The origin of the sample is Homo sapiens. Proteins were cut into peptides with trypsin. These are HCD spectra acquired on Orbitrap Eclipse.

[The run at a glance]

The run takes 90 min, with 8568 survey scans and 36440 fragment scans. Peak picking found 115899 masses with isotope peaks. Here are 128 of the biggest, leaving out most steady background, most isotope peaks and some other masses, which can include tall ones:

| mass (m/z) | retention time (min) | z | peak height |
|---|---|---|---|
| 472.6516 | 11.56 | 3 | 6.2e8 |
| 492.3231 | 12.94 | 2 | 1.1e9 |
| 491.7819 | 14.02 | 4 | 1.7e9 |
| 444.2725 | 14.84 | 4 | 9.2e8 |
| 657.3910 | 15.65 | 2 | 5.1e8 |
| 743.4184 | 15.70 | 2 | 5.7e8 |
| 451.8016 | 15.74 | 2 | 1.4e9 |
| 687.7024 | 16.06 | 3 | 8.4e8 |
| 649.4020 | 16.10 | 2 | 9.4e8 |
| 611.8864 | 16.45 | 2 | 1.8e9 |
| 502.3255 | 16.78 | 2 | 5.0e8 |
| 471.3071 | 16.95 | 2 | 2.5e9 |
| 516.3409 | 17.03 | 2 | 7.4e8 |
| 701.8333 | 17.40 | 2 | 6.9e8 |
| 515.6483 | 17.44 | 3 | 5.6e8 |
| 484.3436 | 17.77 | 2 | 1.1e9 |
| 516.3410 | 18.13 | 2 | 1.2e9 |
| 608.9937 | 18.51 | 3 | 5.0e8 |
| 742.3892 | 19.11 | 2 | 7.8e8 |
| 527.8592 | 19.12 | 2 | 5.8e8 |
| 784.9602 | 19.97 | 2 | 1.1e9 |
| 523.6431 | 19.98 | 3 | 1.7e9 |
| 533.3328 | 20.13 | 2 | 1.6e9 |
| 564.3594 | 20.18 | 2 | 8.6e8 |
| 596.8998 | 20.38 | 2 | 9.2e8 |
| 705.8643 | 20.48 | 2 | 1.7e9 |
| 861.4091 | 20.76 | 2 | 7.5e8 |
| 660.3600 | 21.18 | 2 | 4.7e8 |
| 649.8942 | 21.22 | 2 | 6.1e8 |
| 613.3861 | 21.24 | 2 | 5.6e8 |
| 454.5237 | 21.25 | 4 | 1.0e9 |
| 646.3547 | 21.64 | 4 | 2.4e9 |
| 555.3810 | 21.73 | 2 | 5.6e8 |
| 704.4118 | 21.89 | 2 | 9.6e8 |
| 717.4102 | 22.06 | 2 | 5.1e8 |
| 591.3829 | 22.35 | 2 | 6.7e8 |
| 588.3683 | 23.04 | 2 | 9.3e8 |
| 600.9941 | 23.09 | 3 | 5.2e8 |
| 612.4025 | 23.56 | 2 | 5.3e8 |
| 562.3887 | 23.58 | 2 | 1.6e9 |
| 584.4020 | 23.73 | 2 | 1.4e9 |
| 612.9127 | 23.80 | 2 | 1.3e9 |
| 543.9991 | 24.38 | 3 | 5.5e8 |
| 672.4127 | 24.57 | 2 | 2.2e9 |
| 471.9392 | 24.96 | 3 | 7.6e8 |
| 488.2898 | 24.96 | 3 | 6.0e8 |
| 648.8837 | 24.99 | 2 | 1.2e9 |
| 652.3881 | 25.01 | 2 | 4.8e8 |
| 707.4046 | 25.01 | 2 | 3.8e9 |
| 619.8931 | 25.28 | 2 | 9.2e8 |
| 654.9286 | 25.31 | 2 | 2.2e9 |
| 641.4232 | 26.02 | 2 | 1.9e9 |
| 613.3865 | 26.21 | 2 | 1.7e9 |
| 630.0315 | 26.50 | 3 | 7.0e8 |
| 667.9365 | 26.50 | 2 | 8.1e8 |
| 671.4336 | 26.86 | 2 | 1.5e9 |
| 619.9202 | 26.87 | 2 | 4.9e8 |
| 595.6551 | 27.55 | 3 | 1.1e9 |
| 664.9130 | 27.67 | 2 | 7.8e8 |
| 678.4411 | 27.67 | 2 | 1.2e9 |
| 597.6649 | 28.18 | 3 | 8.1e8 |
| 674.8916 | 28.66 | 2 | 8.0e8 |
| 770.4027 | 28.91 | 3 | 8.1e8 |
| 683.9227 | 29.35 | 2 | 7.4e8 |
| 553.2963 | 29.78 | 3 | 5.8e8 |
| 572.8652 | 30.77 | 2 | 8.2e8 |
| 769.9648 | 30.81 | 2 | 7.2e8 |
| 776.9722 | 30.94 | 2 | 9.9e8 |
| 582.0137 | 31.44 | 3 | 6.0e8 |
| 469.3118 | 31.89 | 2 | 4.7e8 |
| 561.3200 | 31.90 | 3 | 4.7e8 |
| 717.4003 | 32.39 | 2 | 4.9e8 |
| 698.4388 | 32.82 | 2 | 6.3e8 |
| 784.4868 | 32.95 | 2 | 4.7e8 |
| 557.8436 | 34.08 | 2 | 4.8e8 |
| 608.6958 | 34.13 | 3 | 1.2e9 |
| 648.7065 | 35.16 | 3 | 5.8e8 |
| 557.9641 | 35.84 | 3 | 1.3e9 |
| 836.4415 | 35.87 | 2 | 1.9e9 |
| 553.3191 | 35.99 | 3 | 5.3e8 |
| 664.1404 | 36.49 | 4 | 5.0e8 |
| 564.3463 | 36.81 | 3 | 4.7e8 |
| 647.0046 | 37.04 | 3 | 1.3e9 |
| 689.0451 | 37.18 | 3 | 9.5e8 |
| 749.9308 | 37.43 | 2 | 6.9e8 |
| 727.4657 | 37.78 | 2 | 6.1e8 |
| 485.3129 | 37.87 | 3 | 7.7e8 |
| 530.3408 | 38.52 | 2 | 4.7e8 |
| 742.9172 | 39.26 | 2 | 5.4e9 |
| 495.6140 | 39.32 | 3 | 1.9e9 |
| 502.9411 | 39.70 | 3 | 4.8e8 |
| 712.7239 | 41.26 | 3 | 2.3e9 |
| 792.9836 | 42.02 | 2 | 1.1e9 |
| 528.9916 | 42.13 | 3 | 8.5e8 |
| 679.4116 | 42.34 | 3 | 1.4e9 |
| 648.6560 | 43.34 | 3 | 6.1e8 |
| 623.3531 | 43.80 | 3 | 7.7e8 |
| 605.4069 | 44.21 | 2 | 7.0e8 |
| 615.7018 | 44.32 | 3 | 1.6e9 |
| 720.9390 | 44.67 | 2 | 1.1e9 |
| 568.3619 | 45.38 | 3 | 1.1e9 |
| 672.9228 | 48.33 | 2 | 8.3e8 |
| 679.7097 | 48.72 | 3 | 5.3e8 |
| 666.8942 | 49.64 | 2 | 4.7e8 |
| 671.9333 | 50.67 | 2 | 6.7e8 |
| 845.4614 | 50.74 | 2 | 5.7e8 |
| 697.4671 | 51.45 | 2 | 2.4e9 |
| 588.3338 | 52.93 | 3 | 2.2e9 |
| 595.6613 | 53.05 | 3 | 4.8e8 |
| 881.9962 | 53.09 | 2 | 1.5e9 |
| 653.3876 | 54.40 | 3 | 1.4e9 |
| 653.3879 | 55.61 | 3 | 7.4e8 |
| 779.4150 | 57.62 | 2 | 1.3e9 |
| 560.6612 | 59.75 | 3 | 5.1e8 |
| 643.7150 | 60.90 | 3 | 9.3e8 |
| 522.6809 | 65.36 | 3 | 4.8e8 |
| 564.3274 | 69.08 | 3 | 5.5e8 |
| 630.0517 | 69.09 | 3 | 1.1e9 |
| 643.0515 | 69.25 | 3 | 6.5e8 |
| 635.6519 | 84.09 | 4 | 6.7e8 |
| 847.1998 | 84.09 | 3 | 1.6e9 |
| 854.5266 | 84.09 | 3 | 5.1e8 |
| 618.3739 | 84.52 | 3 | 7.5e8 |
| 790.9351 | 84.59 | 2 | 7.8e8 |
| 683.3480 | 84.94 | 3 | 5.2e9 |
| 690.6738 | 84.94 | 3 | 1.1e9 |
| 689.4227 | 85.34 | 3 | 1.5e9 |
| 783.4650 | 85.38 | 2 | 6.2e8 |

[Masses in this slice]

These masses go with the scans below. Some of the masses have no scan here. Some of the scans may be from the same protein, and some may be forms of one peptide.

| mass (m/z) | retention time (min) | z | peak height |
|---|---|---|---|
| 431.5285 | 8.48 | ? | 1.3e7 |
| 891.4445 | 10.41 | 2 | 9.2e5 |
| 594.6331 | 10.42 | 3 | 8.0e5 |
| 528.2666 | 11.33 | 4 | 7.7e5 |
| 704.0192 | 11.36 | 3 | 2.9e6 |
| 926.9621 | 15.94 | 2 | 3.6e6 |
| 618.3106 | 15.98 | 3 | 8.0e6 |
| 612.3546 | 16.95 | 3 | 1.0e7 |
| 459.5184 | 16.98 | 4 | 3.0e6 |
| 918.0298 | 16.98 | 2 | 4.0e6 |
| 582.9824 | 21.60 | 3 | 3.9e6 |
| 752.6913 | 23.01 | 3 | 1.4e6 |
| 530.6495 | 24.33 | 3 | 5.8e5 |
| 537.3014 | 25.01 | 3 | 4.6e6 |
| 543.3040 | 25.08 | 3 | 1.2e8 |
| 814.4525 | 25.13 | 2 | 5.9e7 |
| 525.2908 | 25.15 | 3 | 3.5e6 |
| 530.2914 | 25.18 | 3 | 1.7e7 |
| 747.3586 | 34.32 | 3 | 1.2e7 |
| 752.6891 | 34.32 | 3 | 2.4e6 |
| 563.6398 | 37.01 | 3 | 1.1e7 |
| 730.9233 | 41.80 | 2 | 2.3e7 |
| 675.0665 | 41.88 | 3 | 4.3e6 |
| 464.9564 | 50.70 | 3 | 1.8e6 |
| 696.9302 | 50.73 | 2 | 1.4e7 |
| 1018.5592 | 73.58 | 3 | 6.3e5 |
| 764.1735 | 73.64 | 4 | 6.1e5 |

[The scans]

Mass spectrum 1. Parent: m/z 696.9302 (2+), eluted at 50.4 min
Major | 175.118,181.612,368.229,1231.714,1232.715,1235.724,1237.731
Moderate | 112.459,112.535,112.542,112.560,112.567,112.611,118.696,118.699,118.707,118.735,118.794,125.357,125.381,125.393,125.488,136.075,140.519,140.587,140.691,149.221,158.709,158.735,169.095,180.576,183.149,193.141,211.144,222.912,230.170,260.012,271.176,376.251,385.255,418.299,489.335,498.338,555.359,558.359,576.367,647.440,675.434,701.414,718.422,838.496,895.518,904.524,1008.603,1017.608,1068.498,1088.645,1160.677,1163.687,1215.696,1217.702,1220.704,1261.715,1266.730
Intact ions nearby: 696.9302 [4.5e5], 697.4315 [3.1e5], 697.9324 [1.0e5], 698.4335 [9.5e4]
Possible peptides:
1. [+304.2071]-ALSVYGLPIR - 99%
Protein: Ribosomal oxygenase 1 (RIOX1, Q9H6W3)
Annotated peaks:
m/z 368.229: y3-NH3+
m/z 175.118: y1+
m/z 895.518: b6+
m/z 376.251: b1+
m/z 385.255: y3+
m/z 904.524: y8+
m/z 675.434: b4+
m/z 1008.603: b7+
m/z 489.335: b2+
m/z 576.367: b3+
m/z 1017.608: y9+
m/z 838.496: b5+
m/z 136.075: immonium Y
m/z 718.422: y6+
m/z 647.440: a4+
m/z 555.359: y5+
m/z 498.338: y4+
m/z 271.176: y2-NH3+
m/z 558.359: b3-H2O+

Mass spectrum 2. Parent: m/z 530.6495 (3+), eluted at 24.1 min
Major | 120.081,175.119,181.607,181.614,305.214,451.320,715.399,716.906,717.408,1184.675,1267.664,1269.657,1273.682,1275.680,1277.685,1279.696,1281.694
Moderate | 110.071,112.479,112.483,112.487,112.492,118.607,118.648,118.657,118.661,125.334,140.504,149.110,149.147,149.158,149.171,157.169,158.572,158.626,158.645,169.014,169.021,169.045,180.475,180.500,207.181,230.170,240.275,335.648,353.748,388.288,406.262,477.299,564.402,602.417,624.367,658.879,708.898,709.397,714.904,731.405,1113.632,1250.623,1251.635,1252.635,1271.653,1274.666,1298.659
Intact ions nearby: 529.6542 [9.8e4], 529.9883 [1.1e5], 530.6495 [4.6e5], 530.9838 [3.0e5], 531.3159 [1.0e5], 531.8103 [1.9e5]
Possible peptides:
1. [+304.2071]-TAFMEK[+304.2071]VR - 90%
Protein: Ribosomal oxygenase 1 (RIOX1, Q9H6W3)
Annotated peaks:
m/z 175.119: y1+
m/z 305.214: whole tag
m/z 1184.675: y7+
m/z 120.081: immonium F
m/z 477.299: b2+
m/z 624.367: b3+
m/z 1113.632: y6+
m/z 406.262: b1+
m/z 658.879: b6++
m/z 353.748: y3++

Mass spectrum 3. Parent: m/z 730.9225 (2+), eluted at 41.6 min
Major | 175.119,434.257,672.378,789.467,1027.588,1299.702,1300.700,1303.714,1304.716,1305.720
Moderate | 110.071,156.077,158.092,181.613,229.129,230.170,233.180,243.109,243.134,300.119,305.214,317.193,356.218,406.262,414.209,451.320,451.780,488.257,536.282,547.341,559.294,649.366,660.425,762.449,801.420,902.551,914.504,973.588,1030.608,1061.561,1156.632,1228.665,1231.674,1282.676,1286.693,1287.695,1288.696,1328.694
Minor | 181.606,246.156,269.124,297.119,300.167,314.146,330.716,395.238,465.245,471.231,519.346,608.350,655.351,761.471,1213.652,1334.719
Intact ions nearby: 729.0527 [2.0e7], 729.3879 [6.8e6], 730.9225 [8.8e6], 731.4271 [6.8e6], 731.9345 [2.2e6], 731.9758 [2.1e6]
Possible peptides:
1. [+304.2071]-EILELAGNAAR - 99%
Protein: Core histone macro-H2A.1 (MACROH2A1, O75367) (or a close relative)
Annotated peaks:
m/z 789.467: b4+
m/z 672.378: y7+
m/z 434.257: b1+
m/z 175.119: y1+
m/z 1027.588: y10+
m/z 547.341: b2+
m/z 660.425: b3+
m/z 914.504: y9+
m/z 801.420: y8+
m/z 902.551: b5+
m/z 559.294: y6+
m/z 158.092: y1-NH3+
m/z 414.209: y4-NH3+
m/z 973.588: b6+
m/z 406.262: a1+
m/z 356.218: internal ILE
m/z 488.257: y5+
m/z 317.193: y3+
m/z 305.214: whole tag
m/z 229.129: y2-NH3+
m/z 243.109: internal AGN
m/z 1030.608: b7+
m/z 314.146: internal AGNA
m/z 246.156: y2+
m/z 519.346: a2+
m/z 471.231: y5-NH3+
m/z 300.167: y3-NH3+
m/z 655.351: y7-NH3+
m/z 761.471: a4+

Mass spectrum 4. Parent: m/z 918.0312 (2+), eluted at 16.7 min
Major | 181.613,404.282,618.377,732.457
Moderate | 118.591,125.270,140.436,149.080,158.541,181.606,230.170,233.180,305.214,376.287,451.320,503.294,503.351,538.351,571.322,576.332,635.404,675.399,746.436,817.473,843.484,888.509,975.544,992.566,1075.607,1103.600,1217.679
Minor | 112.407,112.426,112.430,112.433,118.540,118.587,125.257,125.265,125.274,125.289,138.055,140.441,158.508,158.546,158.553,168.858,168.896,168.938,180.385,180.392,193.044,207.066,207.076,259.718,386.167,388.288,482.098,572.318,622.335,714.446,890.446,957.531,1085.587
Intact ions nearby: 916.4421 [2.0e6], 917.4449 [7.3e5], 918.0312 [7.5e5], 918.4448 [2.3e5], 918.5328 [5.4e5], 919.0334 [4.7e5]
Possible peptides:
1. [+304.2071]-VVN[+0.9840]GAAASQPPSK[+304.2071] - 99%
Protein: Splicing factor 3B subunit 1 (SF3B1, O75533)
Annotated peaks:
m/z 732.457: y4+
m/z 404.282: b1+
m/z 618.377: b3+
m/z 503.351: b2+
m/z 635.404: y3+
m/z 305.214: whole tag
m/z 376.287: a1+
m/z 746.436: b5+
m/z 451.320: y1+
m/z 817.473: b6+
m/z 675.399: b4+
m/z 888.509: b7+
m/z 1103.600: b9+
m/z 1217.679: y10+
m/z 975.544: b8+
m/z 538.351: y2+
m/z 843.484: y5-NH3+
m/z 1075.607: a9+
m/z 572.318: y9-NH3++
m/z 1085.587: b9-H2O+
m/z 957.531: b8-H2O+
m/z 714.446: y4-H2O+

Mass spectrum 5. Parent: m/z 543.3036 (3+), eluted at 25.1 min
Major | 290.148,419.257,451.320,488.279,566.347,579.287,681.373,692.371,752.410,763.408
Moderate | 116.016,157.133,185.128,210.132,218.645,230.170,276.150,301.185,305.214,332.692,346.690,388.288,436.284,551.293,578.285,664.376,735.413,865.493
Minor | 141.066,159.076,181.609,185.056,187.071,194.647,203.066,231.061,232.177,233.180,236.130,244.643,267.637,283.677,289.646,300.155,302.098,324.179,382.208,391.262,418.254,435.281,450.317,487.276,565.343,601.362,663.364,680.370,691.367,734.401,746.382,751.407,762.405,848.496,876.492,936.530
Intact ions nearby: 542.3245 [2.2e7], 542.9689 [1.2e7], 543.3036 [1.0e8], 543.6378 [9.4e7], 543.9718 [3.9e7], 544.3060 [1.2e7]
Possible peptides:
1. [+304.2071]-NC[+57.0215]LALADDK[+304.2071] - 99%
Protein: Core histone macro-H2A.1 (MACROH2A1, O75367)
Annotated peaks:
m/z 579.287: b2+
m/z 763.408: b4+
m/z 692.371: b3+
m/z 681.373: y3+
m/z 451.320: y1+
m/z 566.347: y2+
m/z 419.257: b1+
m/z 752.410: y4+
m/z 551.293: a2+
m/z 664.376: a3+
m/z 305.214: whole tag
m/z 157.133: internal LA-CO
m/z 735.413: a4+
m/z 865.493: y5+
m/z 185.128: internal LA
m/z 876.492: b5+
m/z 663.364: y3-H2O+
m/z 187.071: internal AD
m/z 734.401: y4-H2O+
m/z 936.530: y6+
m/z 159.076: internal AD-CO
m/z 391.262: a1+
m/z 300.155: internal LAD
m/z 848.496: a5+
m/z 746.382: b4-NH3+
m/z 203.066: internal DD-CO
m/z 231.061: internal DD
m/z 283.677: y2++
m/z 302.098: internal ADD

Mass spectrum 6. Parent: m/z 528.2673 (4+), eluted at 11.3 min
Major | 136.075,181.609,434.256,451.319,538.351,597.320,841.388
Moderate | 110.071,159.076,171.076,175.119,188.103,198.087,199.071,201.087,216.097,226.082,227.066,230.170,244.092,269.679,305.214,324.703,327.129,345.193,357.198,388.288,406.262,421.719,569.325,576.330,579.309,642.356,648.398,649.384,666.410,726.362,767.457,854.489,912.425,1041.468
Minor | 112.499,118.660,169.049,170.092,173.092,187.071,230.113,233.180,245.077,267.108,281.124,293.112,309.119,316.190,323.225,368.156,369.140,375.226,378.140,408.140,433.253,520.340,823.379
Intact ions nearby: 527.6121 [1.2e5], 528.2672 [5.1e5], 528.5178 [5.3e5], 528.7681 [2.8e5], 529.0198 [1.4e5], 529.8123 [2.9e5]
Possible peptides:
1. [+304.2071]-EYEDAENTSTQSK[+304.2071] - 99%
Protein: G kinase-anchoring protein 1 (GKAP1, Q5VSY0)
Annotated peaks:
m/z 434.256: b1+
m/z 538.351: y2+
m/z 597.320: b2+
m/z 451.319: y1+
m/z 841.388: b4+
m/z 136.075: immonium Y
m/z 726.362: b3+
m/z 305.214: whole tag
m/z 666.410: y3+
m/z 649.384: y3-NH3+
m/z 406.262: a1+
m/z 569.325: a2+
m/z 1041.468: b6+
m/z 912.425: b5+
m/z 216.097: internal NT
m/z 648.398: y3-H2O+
m/z 227.066: internal ED-H2O
m/z 159.076: internal DA-CO
m/z 324.703: y3-H2O++
m/z 767.457: y4+
m/z 269.679: y2++
m/z 226.082: internal EN-H2O
m/z 854.489: y5+
m/z 244.092: internal EN
m/z 201.087: internal AE
m/z 579.309: b2-H2O+
m/z 188.103: internal NT-CO
m/z 198.087: internal NT-H2O
m/z 823.379: b4-H2O+
m/z 293.112: internal YE
m/z 520.340: y2-H2O+
m/z 408.140: internal YED
m/z 173.092: internal AE-CO
m/z 187.071: internal DA
m/z 245.077: internal ED
m/z 375.226: y4-H2O++
m/z 230.113: internal TQ

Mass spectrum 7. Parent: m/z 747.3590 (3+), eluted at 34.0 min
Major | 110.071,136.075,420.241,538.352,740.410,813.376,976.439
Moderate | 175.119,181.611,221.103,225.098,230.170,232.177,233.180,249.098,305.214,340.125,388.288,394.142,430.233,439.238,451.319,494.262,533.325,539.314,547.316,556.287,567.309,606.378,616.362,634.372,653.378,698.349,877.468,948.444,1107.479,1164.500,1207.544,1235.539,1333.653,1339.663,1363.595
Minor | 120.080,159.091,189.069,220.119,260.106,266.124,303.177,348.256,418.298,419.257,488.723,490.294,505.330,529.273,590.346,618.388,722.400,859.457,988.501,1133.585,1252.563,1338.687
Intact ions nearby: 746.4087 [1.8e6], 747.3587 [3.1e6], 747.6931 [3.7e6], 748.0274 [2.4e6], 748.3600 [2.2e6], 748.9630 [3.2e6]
Possible peptides:
1. [+304.2071]-DFMDYMGAQHSDSK[+304.2071] - 99%
Protein: Ribosomal oxygenase 1 (RIOX1, Q9H6W3)
Annotated peaks:
m/z 813.376: b4+
m/z 420.241: b1+
m/z 740.410: y4+
m/z 110.071: immonium H
m/z 976.439: b5+
m/z 538.352: y2+
m/z 136.075: immonium Y
m/z 567.309: b2+
m/z 653.378: y3+
m/z 877.468: y5+
m/z 451.319: y1+
m/z 305.214: whole tag
m/z 439.238: y5++
m/z 1164.500: b7+
m/z 1235.539: b8+
m/z 1107.479: b6+
m/z 698.349: b3+
m/z 948.444: a5+
m/z 430.233: y5-H2O++
m/z 1363.595: b9+
m/z 225.098: internal HS
m/z 394.142: internal FMD
m/z 340.125: internal HSD
m/z 1207.544: a8+
m/z 494.262: y6-H2O++
m/z 539.314: a2+
m/z 120.080: immonium F
m/z 189.069: internal MG
m/z 859.457: y5-H2O+
m/z 1133.585: y8+
m/z 988.501: y6-NH3+
m/z 266.124: internal QH
m/z 260.106: internal MGA
m/z 722.400: y4-H2O+

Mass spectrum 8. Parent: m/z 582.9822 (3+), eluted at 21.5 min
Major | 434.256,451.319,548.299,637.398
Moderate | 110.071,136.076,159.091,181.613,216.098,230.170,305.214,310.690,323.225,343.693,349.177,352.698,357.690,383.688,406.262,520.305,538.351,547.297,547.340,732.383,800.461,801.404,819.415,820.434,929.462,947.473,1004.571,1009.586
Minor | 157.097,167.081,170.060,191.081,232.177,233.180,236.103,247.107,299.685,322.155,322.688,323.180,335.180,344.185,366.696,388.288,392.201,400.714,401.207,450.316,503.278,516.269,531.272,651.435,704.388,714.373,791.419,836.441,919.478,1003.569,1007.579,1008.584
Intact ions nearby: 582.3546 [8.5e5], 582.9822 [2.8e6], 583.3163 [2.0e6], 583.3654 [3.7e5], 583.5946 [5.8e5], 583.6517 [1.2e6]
Possible peptides:
1. [+304.2071]-ENPSSQYWK[+304.2071] - 99%
Protein: Geminin (GMNN, O75496)
Annotated peaks:
m/z 548.299: b2+
m/z 451.319: y1+
m/z 637.398: y2+
m/z 434.256: b1+
m/z 136.076: immonium Y
m/z 159.091: immonium W
m/z 800.461: y3+
m/z 305.214: whole tag
m/z 310.690: y2-NH3++
m/z 732.383: b4+
m/z 947.473: b6+
m/z 520.305: a2+
m/z 801.404: b5-H2O+
m/z 819.415: b5+
m/z 406.262: a1+
m/z 929.462: b6-H2O+
m/z 216.098: internal SQ
m/z 714.373: b4-H2O+
m/z 704.388: a4+
m/z 531.272: b2-NH3+
m/z 919.478: a6+
m/z 791.419: a5+

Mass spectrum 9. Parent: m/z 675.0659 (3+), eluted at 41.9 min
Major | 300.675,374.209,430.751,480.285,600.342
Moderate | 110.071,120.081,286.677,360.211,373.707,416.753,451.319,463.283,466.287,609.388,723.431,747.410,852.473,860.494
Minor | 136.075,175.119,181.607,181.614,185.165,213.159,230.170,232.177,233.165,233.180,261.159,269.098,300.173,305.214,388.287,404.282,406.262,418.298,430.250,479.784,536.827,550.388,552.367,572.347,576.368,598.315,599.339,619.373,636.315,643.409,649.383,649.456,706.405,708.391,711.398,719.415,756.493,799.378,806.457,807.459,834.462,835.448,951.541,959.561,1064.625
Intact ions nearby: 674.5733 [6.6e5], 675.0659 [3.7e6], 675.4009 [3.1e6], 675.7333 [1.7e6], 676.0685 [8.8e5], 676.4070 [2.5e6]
Possible peptides:
1. [+304.2071]-TGHFLVLVENGTK[+304.2071] - 99%
Protein: Ribosome assembly protein METTL17, mitochondrial (METTL17, Q9H7H0)
Annotated peaks:
m/z 374.209: b4++
m/z 430.751: b5++
m/z 300.675: b3++
m/z 600.342: b3+
m/z 480.285: b6++
m/z 451.319: y1+
m/z 120.081: immonium F
m/z 463.283: b2+
m/z 609.388: y3+
m/z 852.473: y5+
m/z 723.431: y4+
m/z 747.410: b4+
m/z 110.071: immonium H
m/z 860.494: b5+
m/z 305.214: whole tag
m/z 536.827: b7++
m/z 951.541: y6+
m/z 572.347: a3+
m/z 552.367: y2+
m/z 834.462: y5-H2O+
m/z 959.561: b6+
m/z 213.159: internal LV
m/z 406.262: b1+
m/z 835.448: y5-NH3+
m/z 1064.625: y7+
m/z 185.165: internal LV-CO
m/z 706.405: y4-NH3+
m/z 719.415: a4+
m/z 261.159: internal FL
m/z 233.165: internal FL-CO

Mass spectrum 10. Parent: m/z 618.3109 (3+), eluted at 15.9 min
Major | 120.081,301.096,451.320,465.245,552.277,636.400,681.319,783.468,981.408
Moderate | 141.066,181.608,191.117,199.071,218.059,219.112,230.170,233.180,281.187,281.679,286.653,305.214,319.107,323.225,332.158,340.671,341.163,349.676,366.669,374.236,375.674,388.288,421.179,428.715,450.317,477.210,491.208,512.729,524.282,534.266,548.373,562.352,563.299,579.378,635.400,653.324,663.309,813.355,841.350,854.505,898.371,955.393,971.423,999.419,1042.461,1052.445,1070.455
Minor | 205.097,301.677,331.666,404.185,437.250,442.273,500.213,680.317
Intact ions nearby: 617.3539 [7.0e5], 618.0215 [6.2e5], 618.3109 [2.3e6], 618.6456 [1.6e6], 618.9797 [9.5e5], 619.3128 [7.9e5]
Possible peptides:
1. [+304.2071]-C[+57.0215]SEC[+57.0215]GTAFGQK[+304.2071] - 99%
Protein: Zinc finger protein OZF (ZNF146, Q15072)
Annotated peaks:
m/z 681.319: b3+
m/z 451.320: y1+
m/z 636.400: y3+
m/z 120.081: immonium F
m/z 465.245: b1+
m/z 301.096: internal C[+57.0215]GT-H2O
m/z 552.277: b2+
m/z 783.468: y4+
m/z 981.408: b6-H2O+
m/z 841.350: b4+
m/z 898.371: b5+
m/z 999.419: b6+
m/z 305.214: whole tag
m/z 1070.455: b7+
m/z 579.378: y2+
m/z 653.324: a3+
m/z 281.679: y2-NH3++
m/z 562.352: y2-NH3+
m/z 813.355: a4+
m/z 971.423: a6+
m/z 534.266: b2-H2O+
m/z 663.309: b3-H2O+
m/z 191.117: internal AF-CO
m/z 319.107: internal C[+57.0215]GT
m/z 1042.461: a7+
m/z 1052.445: b7-H2O+
m/z 218.059: internal C[+57.0215]G
m/z 854.505: y5+
m/z 524.282: a2+
m/z 219.112: internal AF
m/z 205.097: internal FG
m/z 437.250: a1+

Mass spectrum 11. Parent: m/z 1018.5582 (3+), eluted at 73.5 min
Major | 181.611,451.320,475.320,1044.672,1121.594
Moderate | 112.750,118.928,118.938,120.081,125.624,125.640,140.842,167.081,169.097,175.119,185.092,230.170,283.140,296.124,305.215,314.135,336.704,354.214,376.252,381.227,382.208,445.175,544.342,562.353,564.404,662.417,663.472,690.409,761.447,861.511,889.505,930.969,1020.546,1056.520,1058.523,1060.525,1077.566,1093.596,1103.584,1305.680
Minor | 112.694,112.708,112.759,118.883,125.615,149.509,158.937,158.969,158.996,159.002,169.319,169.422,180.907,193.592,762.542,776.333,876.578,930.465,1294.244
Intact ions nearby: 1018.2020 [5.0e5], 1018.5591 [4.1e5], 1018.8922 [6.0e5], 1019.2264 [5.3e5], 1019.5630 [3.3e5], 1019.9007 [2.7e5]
Possible peptides:
1. [+304.2071]-AVSQAQMTPSPSEMFIPANVVLK[+304.2071] - 99%
Protein: Protein Hikeshi (HIKESHI, Q53FT3)
Annotated peaks:
m/z 451.320: y1+
m/z 1044.672: y7+
m/z 475.320: b2+
m/z 1121.594: b8+
m/z 564.404: y2+
m/z 889.505: b6+
m/z 283.140: internal PAN
m/z 376.252: b1+
m/z 1020.546: b7+
m/z 314.135: internal PSE
m/z 690.409: b4+
m/z 761.447: b5+
m/z 382.208: internal PANV
m/z 663.472: y3+
m/z 185.092: internal PS
m/z 296.124: internal PSE-H2O
m/z 562.353: b3+
m/z 169.097: internal PA
m/z 445.175: internal PSEM
m/z 167.081: internal PS-H2O
m/z 305.215: whole tag
m/z 662.417: a4+
m/z 120.081: immonium F
m/z 1103.584: b8-H2O+
m/z 544.342: b3-H2O+
m/z 1093.596: a8+
m/z 1305.680: b10+
m/z 861.511: a6+
m/z 762.542: y4+
m/z 876.578: y5+

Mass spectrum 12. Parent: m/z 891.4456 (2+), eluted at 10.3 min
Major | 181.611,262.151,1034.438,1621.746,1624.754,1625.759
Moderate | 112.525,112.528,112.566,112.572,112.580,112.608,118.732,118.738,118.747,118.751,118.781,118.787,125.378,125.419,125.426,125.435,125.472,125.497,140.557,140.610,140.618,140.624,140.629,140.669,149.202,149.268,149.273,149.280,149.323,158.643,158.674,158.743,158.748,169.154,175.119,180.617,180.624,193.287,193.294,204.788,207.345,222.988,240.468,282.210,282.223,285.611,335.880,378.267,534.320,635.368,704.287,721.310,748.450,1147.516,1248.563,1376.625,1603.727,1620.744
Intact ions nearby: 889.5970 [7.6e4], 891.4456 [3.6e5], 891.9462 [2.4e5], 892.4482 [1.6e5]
Possible peptides:
1. [+304.2071]-TQTLPSENSEESR - 99%
Protein: Ribosomal oxygenase 1 (RIOX1, Q9H6W3)
Annotated peaks:
m/z 1034.438: y9+
m/z 262.151: y2+
m/z 635.368: b3+
m/z 1147.516: y10+
m/z 1376.625: y12+
m/z 721.310: y6+
m/z 534.320: b2+
m/z 748.450: b4+
m/z 175.119: y1+
m/z 378.267: a1+
m/z 1248.563: y11+
m/z 704.287: y6-NH3+

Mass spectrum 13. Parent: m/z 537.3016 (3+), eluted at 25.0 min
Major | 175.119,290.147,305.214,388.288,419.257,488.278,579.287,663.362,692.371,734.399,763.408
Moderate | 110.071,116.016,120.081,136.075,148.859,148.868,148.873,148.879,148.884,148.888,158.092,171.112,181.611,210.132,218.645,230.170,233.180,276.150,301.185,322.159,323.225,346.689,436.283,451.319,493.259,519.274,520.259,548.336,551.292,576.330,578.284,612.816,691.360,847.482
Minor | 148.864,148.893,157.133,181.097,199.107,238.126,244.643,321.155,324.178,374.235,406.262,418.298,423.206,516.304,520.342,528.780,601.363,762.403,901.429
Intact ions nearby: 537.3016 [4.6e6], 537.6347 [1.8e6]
Against scan 5, the neutral mass is about 18.01 Da lighter. Recurring here: that scan's b1+, b2+, b3+, b4+ and y1+. Shifted by that mass: that scan's y2+ to 548.336, y3+ to 663.362, y4+ to 734.399, y5+ to 847.482.
Possible peptides:
1. [+304.2071]-NC[+57.0215]LALADD[-18.0106]K[+304.2071] - 70%
2. [+304.2071]-NC[+57.0215]LALAD[-18.0106]DK[+304.2071] - 20%
These differ only in where the modification sits.
Protein: Core histone macro-H2A.1 (MACROH2A1, O75367)
Annotated peaks (best match):
m/z 579.287: b2+
m/z 763.408: b4+
m/z 305.214: whole tag
m/z 692.371: b3+
m/z 419.257: b1+
m/z 734.399: y4+
m/z 663.362: y3+
m/z 451.319: y1+
m/z 551.292: a2+
m/z 548.336: y2+
m/z 847.482: y5+
m/z 516.304: y7++

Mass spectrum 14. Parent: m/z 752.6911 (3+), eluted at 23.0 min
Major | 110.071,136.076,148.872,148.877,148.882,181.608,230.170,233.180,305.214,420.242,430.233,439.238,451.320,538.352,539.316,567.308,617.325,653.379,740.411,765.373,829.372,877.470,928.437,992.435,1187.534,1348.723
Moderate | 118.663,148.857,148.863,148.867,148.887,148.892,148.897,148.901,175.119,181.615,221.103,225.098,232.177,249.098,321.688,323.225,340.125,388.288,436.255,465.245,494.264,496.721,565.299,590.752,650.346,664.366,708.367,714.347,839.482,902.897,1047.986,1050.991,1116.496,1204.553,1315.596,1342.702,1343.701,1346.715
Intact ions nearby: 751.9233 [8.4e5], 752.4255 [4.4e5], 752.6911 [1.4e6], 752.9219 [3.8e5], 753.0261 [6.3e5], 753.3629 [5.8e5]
Compared with scan 7, the neutral mass is about 16.00 Da heavier. Recurring here: that scan's b1+, b2+, y1+, y2+, y3+, y4+, y5+ and y5++. Moved by the same mass: that scan's b3+ to 714.347, b4+ to 829.372, b5+ to 992.435.
Possible peptides:
1. [+304.2071]-DFM[+15.9949]DYMGAQHSDSK[+304.2071] - 99%
Protein: Ribosomal oxygenase 1 (RIOX1, Q9H6W3)
Annotated peaks:
m/z 740.411: y4+
m/z 829.372: b4+
m/z 765.373: b4-CH4SO+
m/z 110.071: immonium H
m/z 451.320: y1+
m/z 136.076: immonium Y
m/z 538.352: y2+
m/z 305.214: whole tag
m/z 420.242: b1+
m/z 653.379: y3+
m/z 539.316: a2+
m/z 877.470: y5+
m/z 567.308: b2+
m/z 928.437: b5-CH4SO+
m/z 992.435: b5+
m/z 430.233: y5-H2O++
m/z 439.238: y5++
m/z 1187.534: b8-CH4SO+
m/z 1116.496: b7-CH4SO+
m/z 714.347: b3+
m/z 1315.596: b9-CH4SO+
m/z 225.098: internal HS
m/z 650.346: b3-CH4SO+
m/z 340.125: internal HSD
m/z 494.264: y6-H2O++

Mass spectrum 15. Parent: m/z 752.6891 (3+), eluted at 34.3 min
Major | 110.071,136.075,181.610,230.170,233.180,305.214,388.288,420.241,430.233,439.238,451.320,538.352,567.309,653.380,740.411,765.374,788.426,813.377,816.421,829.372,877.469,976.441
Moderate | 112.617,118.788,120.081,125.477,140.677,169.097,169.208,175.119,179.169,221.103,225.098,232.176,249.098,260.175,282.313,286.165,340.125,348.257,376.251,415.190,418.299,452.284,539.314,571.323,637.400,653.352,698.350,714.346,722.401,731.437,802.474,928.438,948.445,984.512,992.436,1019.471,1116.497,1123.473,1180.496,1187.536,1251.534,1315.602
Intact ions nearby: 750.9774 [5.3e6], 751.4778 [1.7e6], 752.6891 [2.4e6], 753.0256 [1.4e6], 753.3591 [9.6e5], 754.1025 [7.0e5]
The same precursor as scan 14, but 11 min later. The peaks in common include scan 14's b4+, b5+, y1+, y2+, y3+, y4+, y5+ and y5++.
Possible peptides:
1. [+304.2071]-DFM[+15.9949]DYMGAQHSDSK[+304.2071] - 75%
2. [+304.2071]-DFMDYM[+15.9949]GAQHSDSK[+304.2071] - 25%
These differ only in where the modification sits.
Protein: Ribosomal oxygenase 1 (RIOX1, Q9H6W3)
Annotated peaks (best match):
m/z 740.411: y4+
m/z 110.071: immonium H
m/z 136.075: immonium Y
m/z 451.320: y1+
m/z 305.214: whole tag
m/z 420.241: b1+
m/z 538.352: y2+
m/z 765.374: b4-CH4SO+
m/z 877.469: y5+
m/z 829.372: b4+
m/z 653.380: y3+
m/z 439.238: y5++
m/z 430.233: y5-H2O++
m/z 567.309: b2+
m/z 928.438: b5-CH4SO+
m/z 225.098: internal HS
m/z 992.436: b5+
m/z 539.314: a2+
m/z 1187.536: b8-CH4SO+
m/z 1116.497: b7-CH4SO+
m/z 1123.473: b6+
m/z 120.081: immonium F
m/z 1180.496: b7+
m/z 1251.534: b8+
m/z 1315.602: b9-CH4SO+
m/z 714.346: b3+
m/z 340.125: internal HSD
m/z 722.401: y4-H2O+

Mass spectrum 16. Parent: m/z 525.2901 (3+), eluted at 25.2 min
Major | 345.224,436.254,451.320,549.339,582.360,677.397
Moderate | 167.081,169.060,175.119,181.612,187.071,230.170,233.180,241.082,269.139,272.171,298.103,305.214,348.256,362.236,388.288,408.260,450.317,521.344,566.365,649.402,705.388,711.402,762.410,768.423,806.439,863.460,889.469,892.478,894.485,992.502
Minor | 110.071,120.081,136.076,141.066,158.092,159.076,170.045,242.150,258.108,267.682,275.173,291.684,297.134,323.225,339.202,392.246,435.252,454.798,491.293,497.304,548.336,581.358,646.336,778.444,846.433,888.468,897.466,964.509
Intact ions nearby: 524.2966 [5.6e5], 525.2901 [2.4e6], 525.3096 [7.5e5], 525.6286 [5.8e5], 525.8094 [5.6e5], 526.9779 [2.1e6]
Possible peptides:
1. [+304.2071]-MLQEGEMK[+304.2071] - 99%
Protein: G kinase-anchoring protein 1 (GKAP1, Q5VSY0)
Annotated peaks:
m/z 436.254: b1+
m/z 451.320: y1+
m/z 549.339: b2+
m/z 582.360: y2+
m/z 677.397: b3+
m/z 305.214: whole tag
m/z 408.260: a1+
m/z 187.071: internal EG
m/z 768.423: y4+
m/z 521.344: a2+
m/z 806.439: b4+
m/z 863.460: b5+
m/z 649.402: a3+
m/z 711.402: y3+
m/z 992.502: b6+
m/z 169.060: internal EG-H2O
m/z 159.076: internal EG-CO
m/z 258.108: internal QE
m/z 242.150: internal LQ
m/z 897.466: y5+
m/z 964.509: a6+
m/z 778.444: a4+
m/z 846.433: b5-NH3+
m/z 291.684: y2++

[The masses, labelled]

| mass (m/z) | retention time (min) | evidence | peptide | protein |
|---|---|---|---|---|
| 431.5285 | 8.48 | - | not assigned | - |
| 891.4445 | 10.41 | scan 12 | [+304.2071]-TQTLPSENSEESR | RIOX1 |
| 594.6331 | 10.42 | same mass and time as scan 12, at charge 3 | [+304.2071]-TQTLPSENSEESR | RIOX1 |
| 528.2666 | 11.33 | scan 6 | [+304.2071]-EYEDAENTSTQSK[+304.2071] | GKAP1 |
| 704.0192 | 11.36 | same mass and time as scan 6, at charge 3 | [+304.2071]-EYEDAENTSTQSK[+304.2071] | GKAP1 |
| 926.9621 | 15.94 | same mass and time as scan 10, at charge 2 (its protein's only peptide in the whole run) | [+304.2071]-C[+57.0215]SEC[+57.0215]GTAFGQK[+304.2071] | ZNF146 (rests on one peptide) |
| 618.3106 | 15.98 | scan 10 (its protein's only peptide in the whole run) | [+304.2071]-C[+57.0215]SEC[+57.0215]GTAFGQK[+304.2071] | ZNF146 (rests on one peptide) |
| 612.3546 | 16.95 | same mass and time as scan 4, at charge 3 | [+304.2071]-VVN[+0.9840]GAAASQPPSK[+304.2071] | SF3B1 |
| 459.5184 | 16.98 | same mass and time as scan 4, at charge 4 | [+304.2071]-VVN[+0.9840]GAAASQPPSK[+304.2071] | SF3B1 |
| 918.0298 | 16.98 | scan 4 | [+304.2071]-VVN[+0.9840]GAAASQPPSK[+304.2071] | SF3B1 |
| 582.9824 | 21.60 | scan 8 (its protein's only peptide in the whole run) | [+304.2071]-ENPSSQYWK[+304.2071] | GMNN (rests on one peptide) |
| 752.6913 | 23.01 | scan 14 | [+304.2071]-DFM[+15.9949]DYMGAQHSDSK[+304.2071] | RIOX1 |
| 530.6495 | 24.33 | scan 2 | [+304.2071]-TAFMEK[+304.2071]VR | RIOX1 |
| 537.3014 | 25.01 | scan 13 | [+304.2071]-NC[+57.0215]LALADD[-18.0106]K[+304.2071] (site uncertain) | MACROH2A1 |
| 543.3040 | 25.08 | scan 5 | [+304.2071]-NC[+57.0215]LALADDK[+304.2071] | MACROH2A1 |
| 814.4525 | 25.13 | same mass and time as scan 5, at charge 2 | [+304.2071]-NC[+57.0215]LALADDK[+304.2071] | MACROH2A1 |
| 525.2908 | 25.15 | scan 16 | [+304.2071]-MLQEGEMK[+304.2071] | GKAP1 |
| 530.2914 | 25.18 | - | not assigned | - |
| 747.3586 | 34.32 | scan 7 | [+304.2071]-DFMDYMGAQHSDSK[+304.2071] | RIOX1 |
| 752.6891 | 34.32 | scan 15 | [+304.2071]-DFM[+15.9949]DYMGAQHSDSK[+304.2071] (site uncertain) | RIOX1 |
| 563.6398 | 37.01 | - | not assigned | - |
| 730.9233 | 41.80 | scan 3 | [+304.2071]-EILELAGNAAR | MACROH2A1 (or a close relative) |
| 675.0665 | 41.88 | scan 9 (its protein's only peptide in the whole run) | [+304.2071]-TGHFLVLVENGTK[+304.2071] | METTL17 (rests on one peptide) |
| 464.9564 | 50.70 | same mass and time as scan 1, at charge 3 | [+304.2071]-ALSVYGLPIR | RIOX1 |
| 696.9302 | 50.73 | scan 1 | [+304.2071]-ALSVYGLPIR | RIOX1 |
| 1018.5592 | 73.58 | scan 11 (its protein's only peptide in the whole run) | [+304.2071]-AVSQAQMTPSPSEMFIPANVVLK[+304.2071] | HIKESHI (rests on one peptide) |
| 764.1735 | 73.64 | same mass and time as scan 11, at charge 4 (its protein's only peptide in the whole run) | [+304.2071]-AVSQAQMTPSPSEMFIPANVVLK[+304.2071] | HIKESHI (rests on one peptide) |

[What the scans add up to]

- Scans 1, 2, 7, 12, 14 and 15: 4 peptides of Ribosomal oxygenase 1 (RIOX1, Q9H6W3). These scans cover residues 55-67, 457-470, 475-482 and 520-529 of its 641 residues.
- Scans 3, 5 and 13: 2 peptides of Core histone macro-H2A.1 (MACROH2A1, O75367). These scans cover residues 59-69 and 293-301 of its 369 residues. 1 of the peptides could also come from a close relative.
- Scans 6 and 16: 2 peptides of G kinase-anchoring protein 1 (GKAP1, Q5VSY0). These scans cover residues 147-159 and 296-303 of its 366 residues.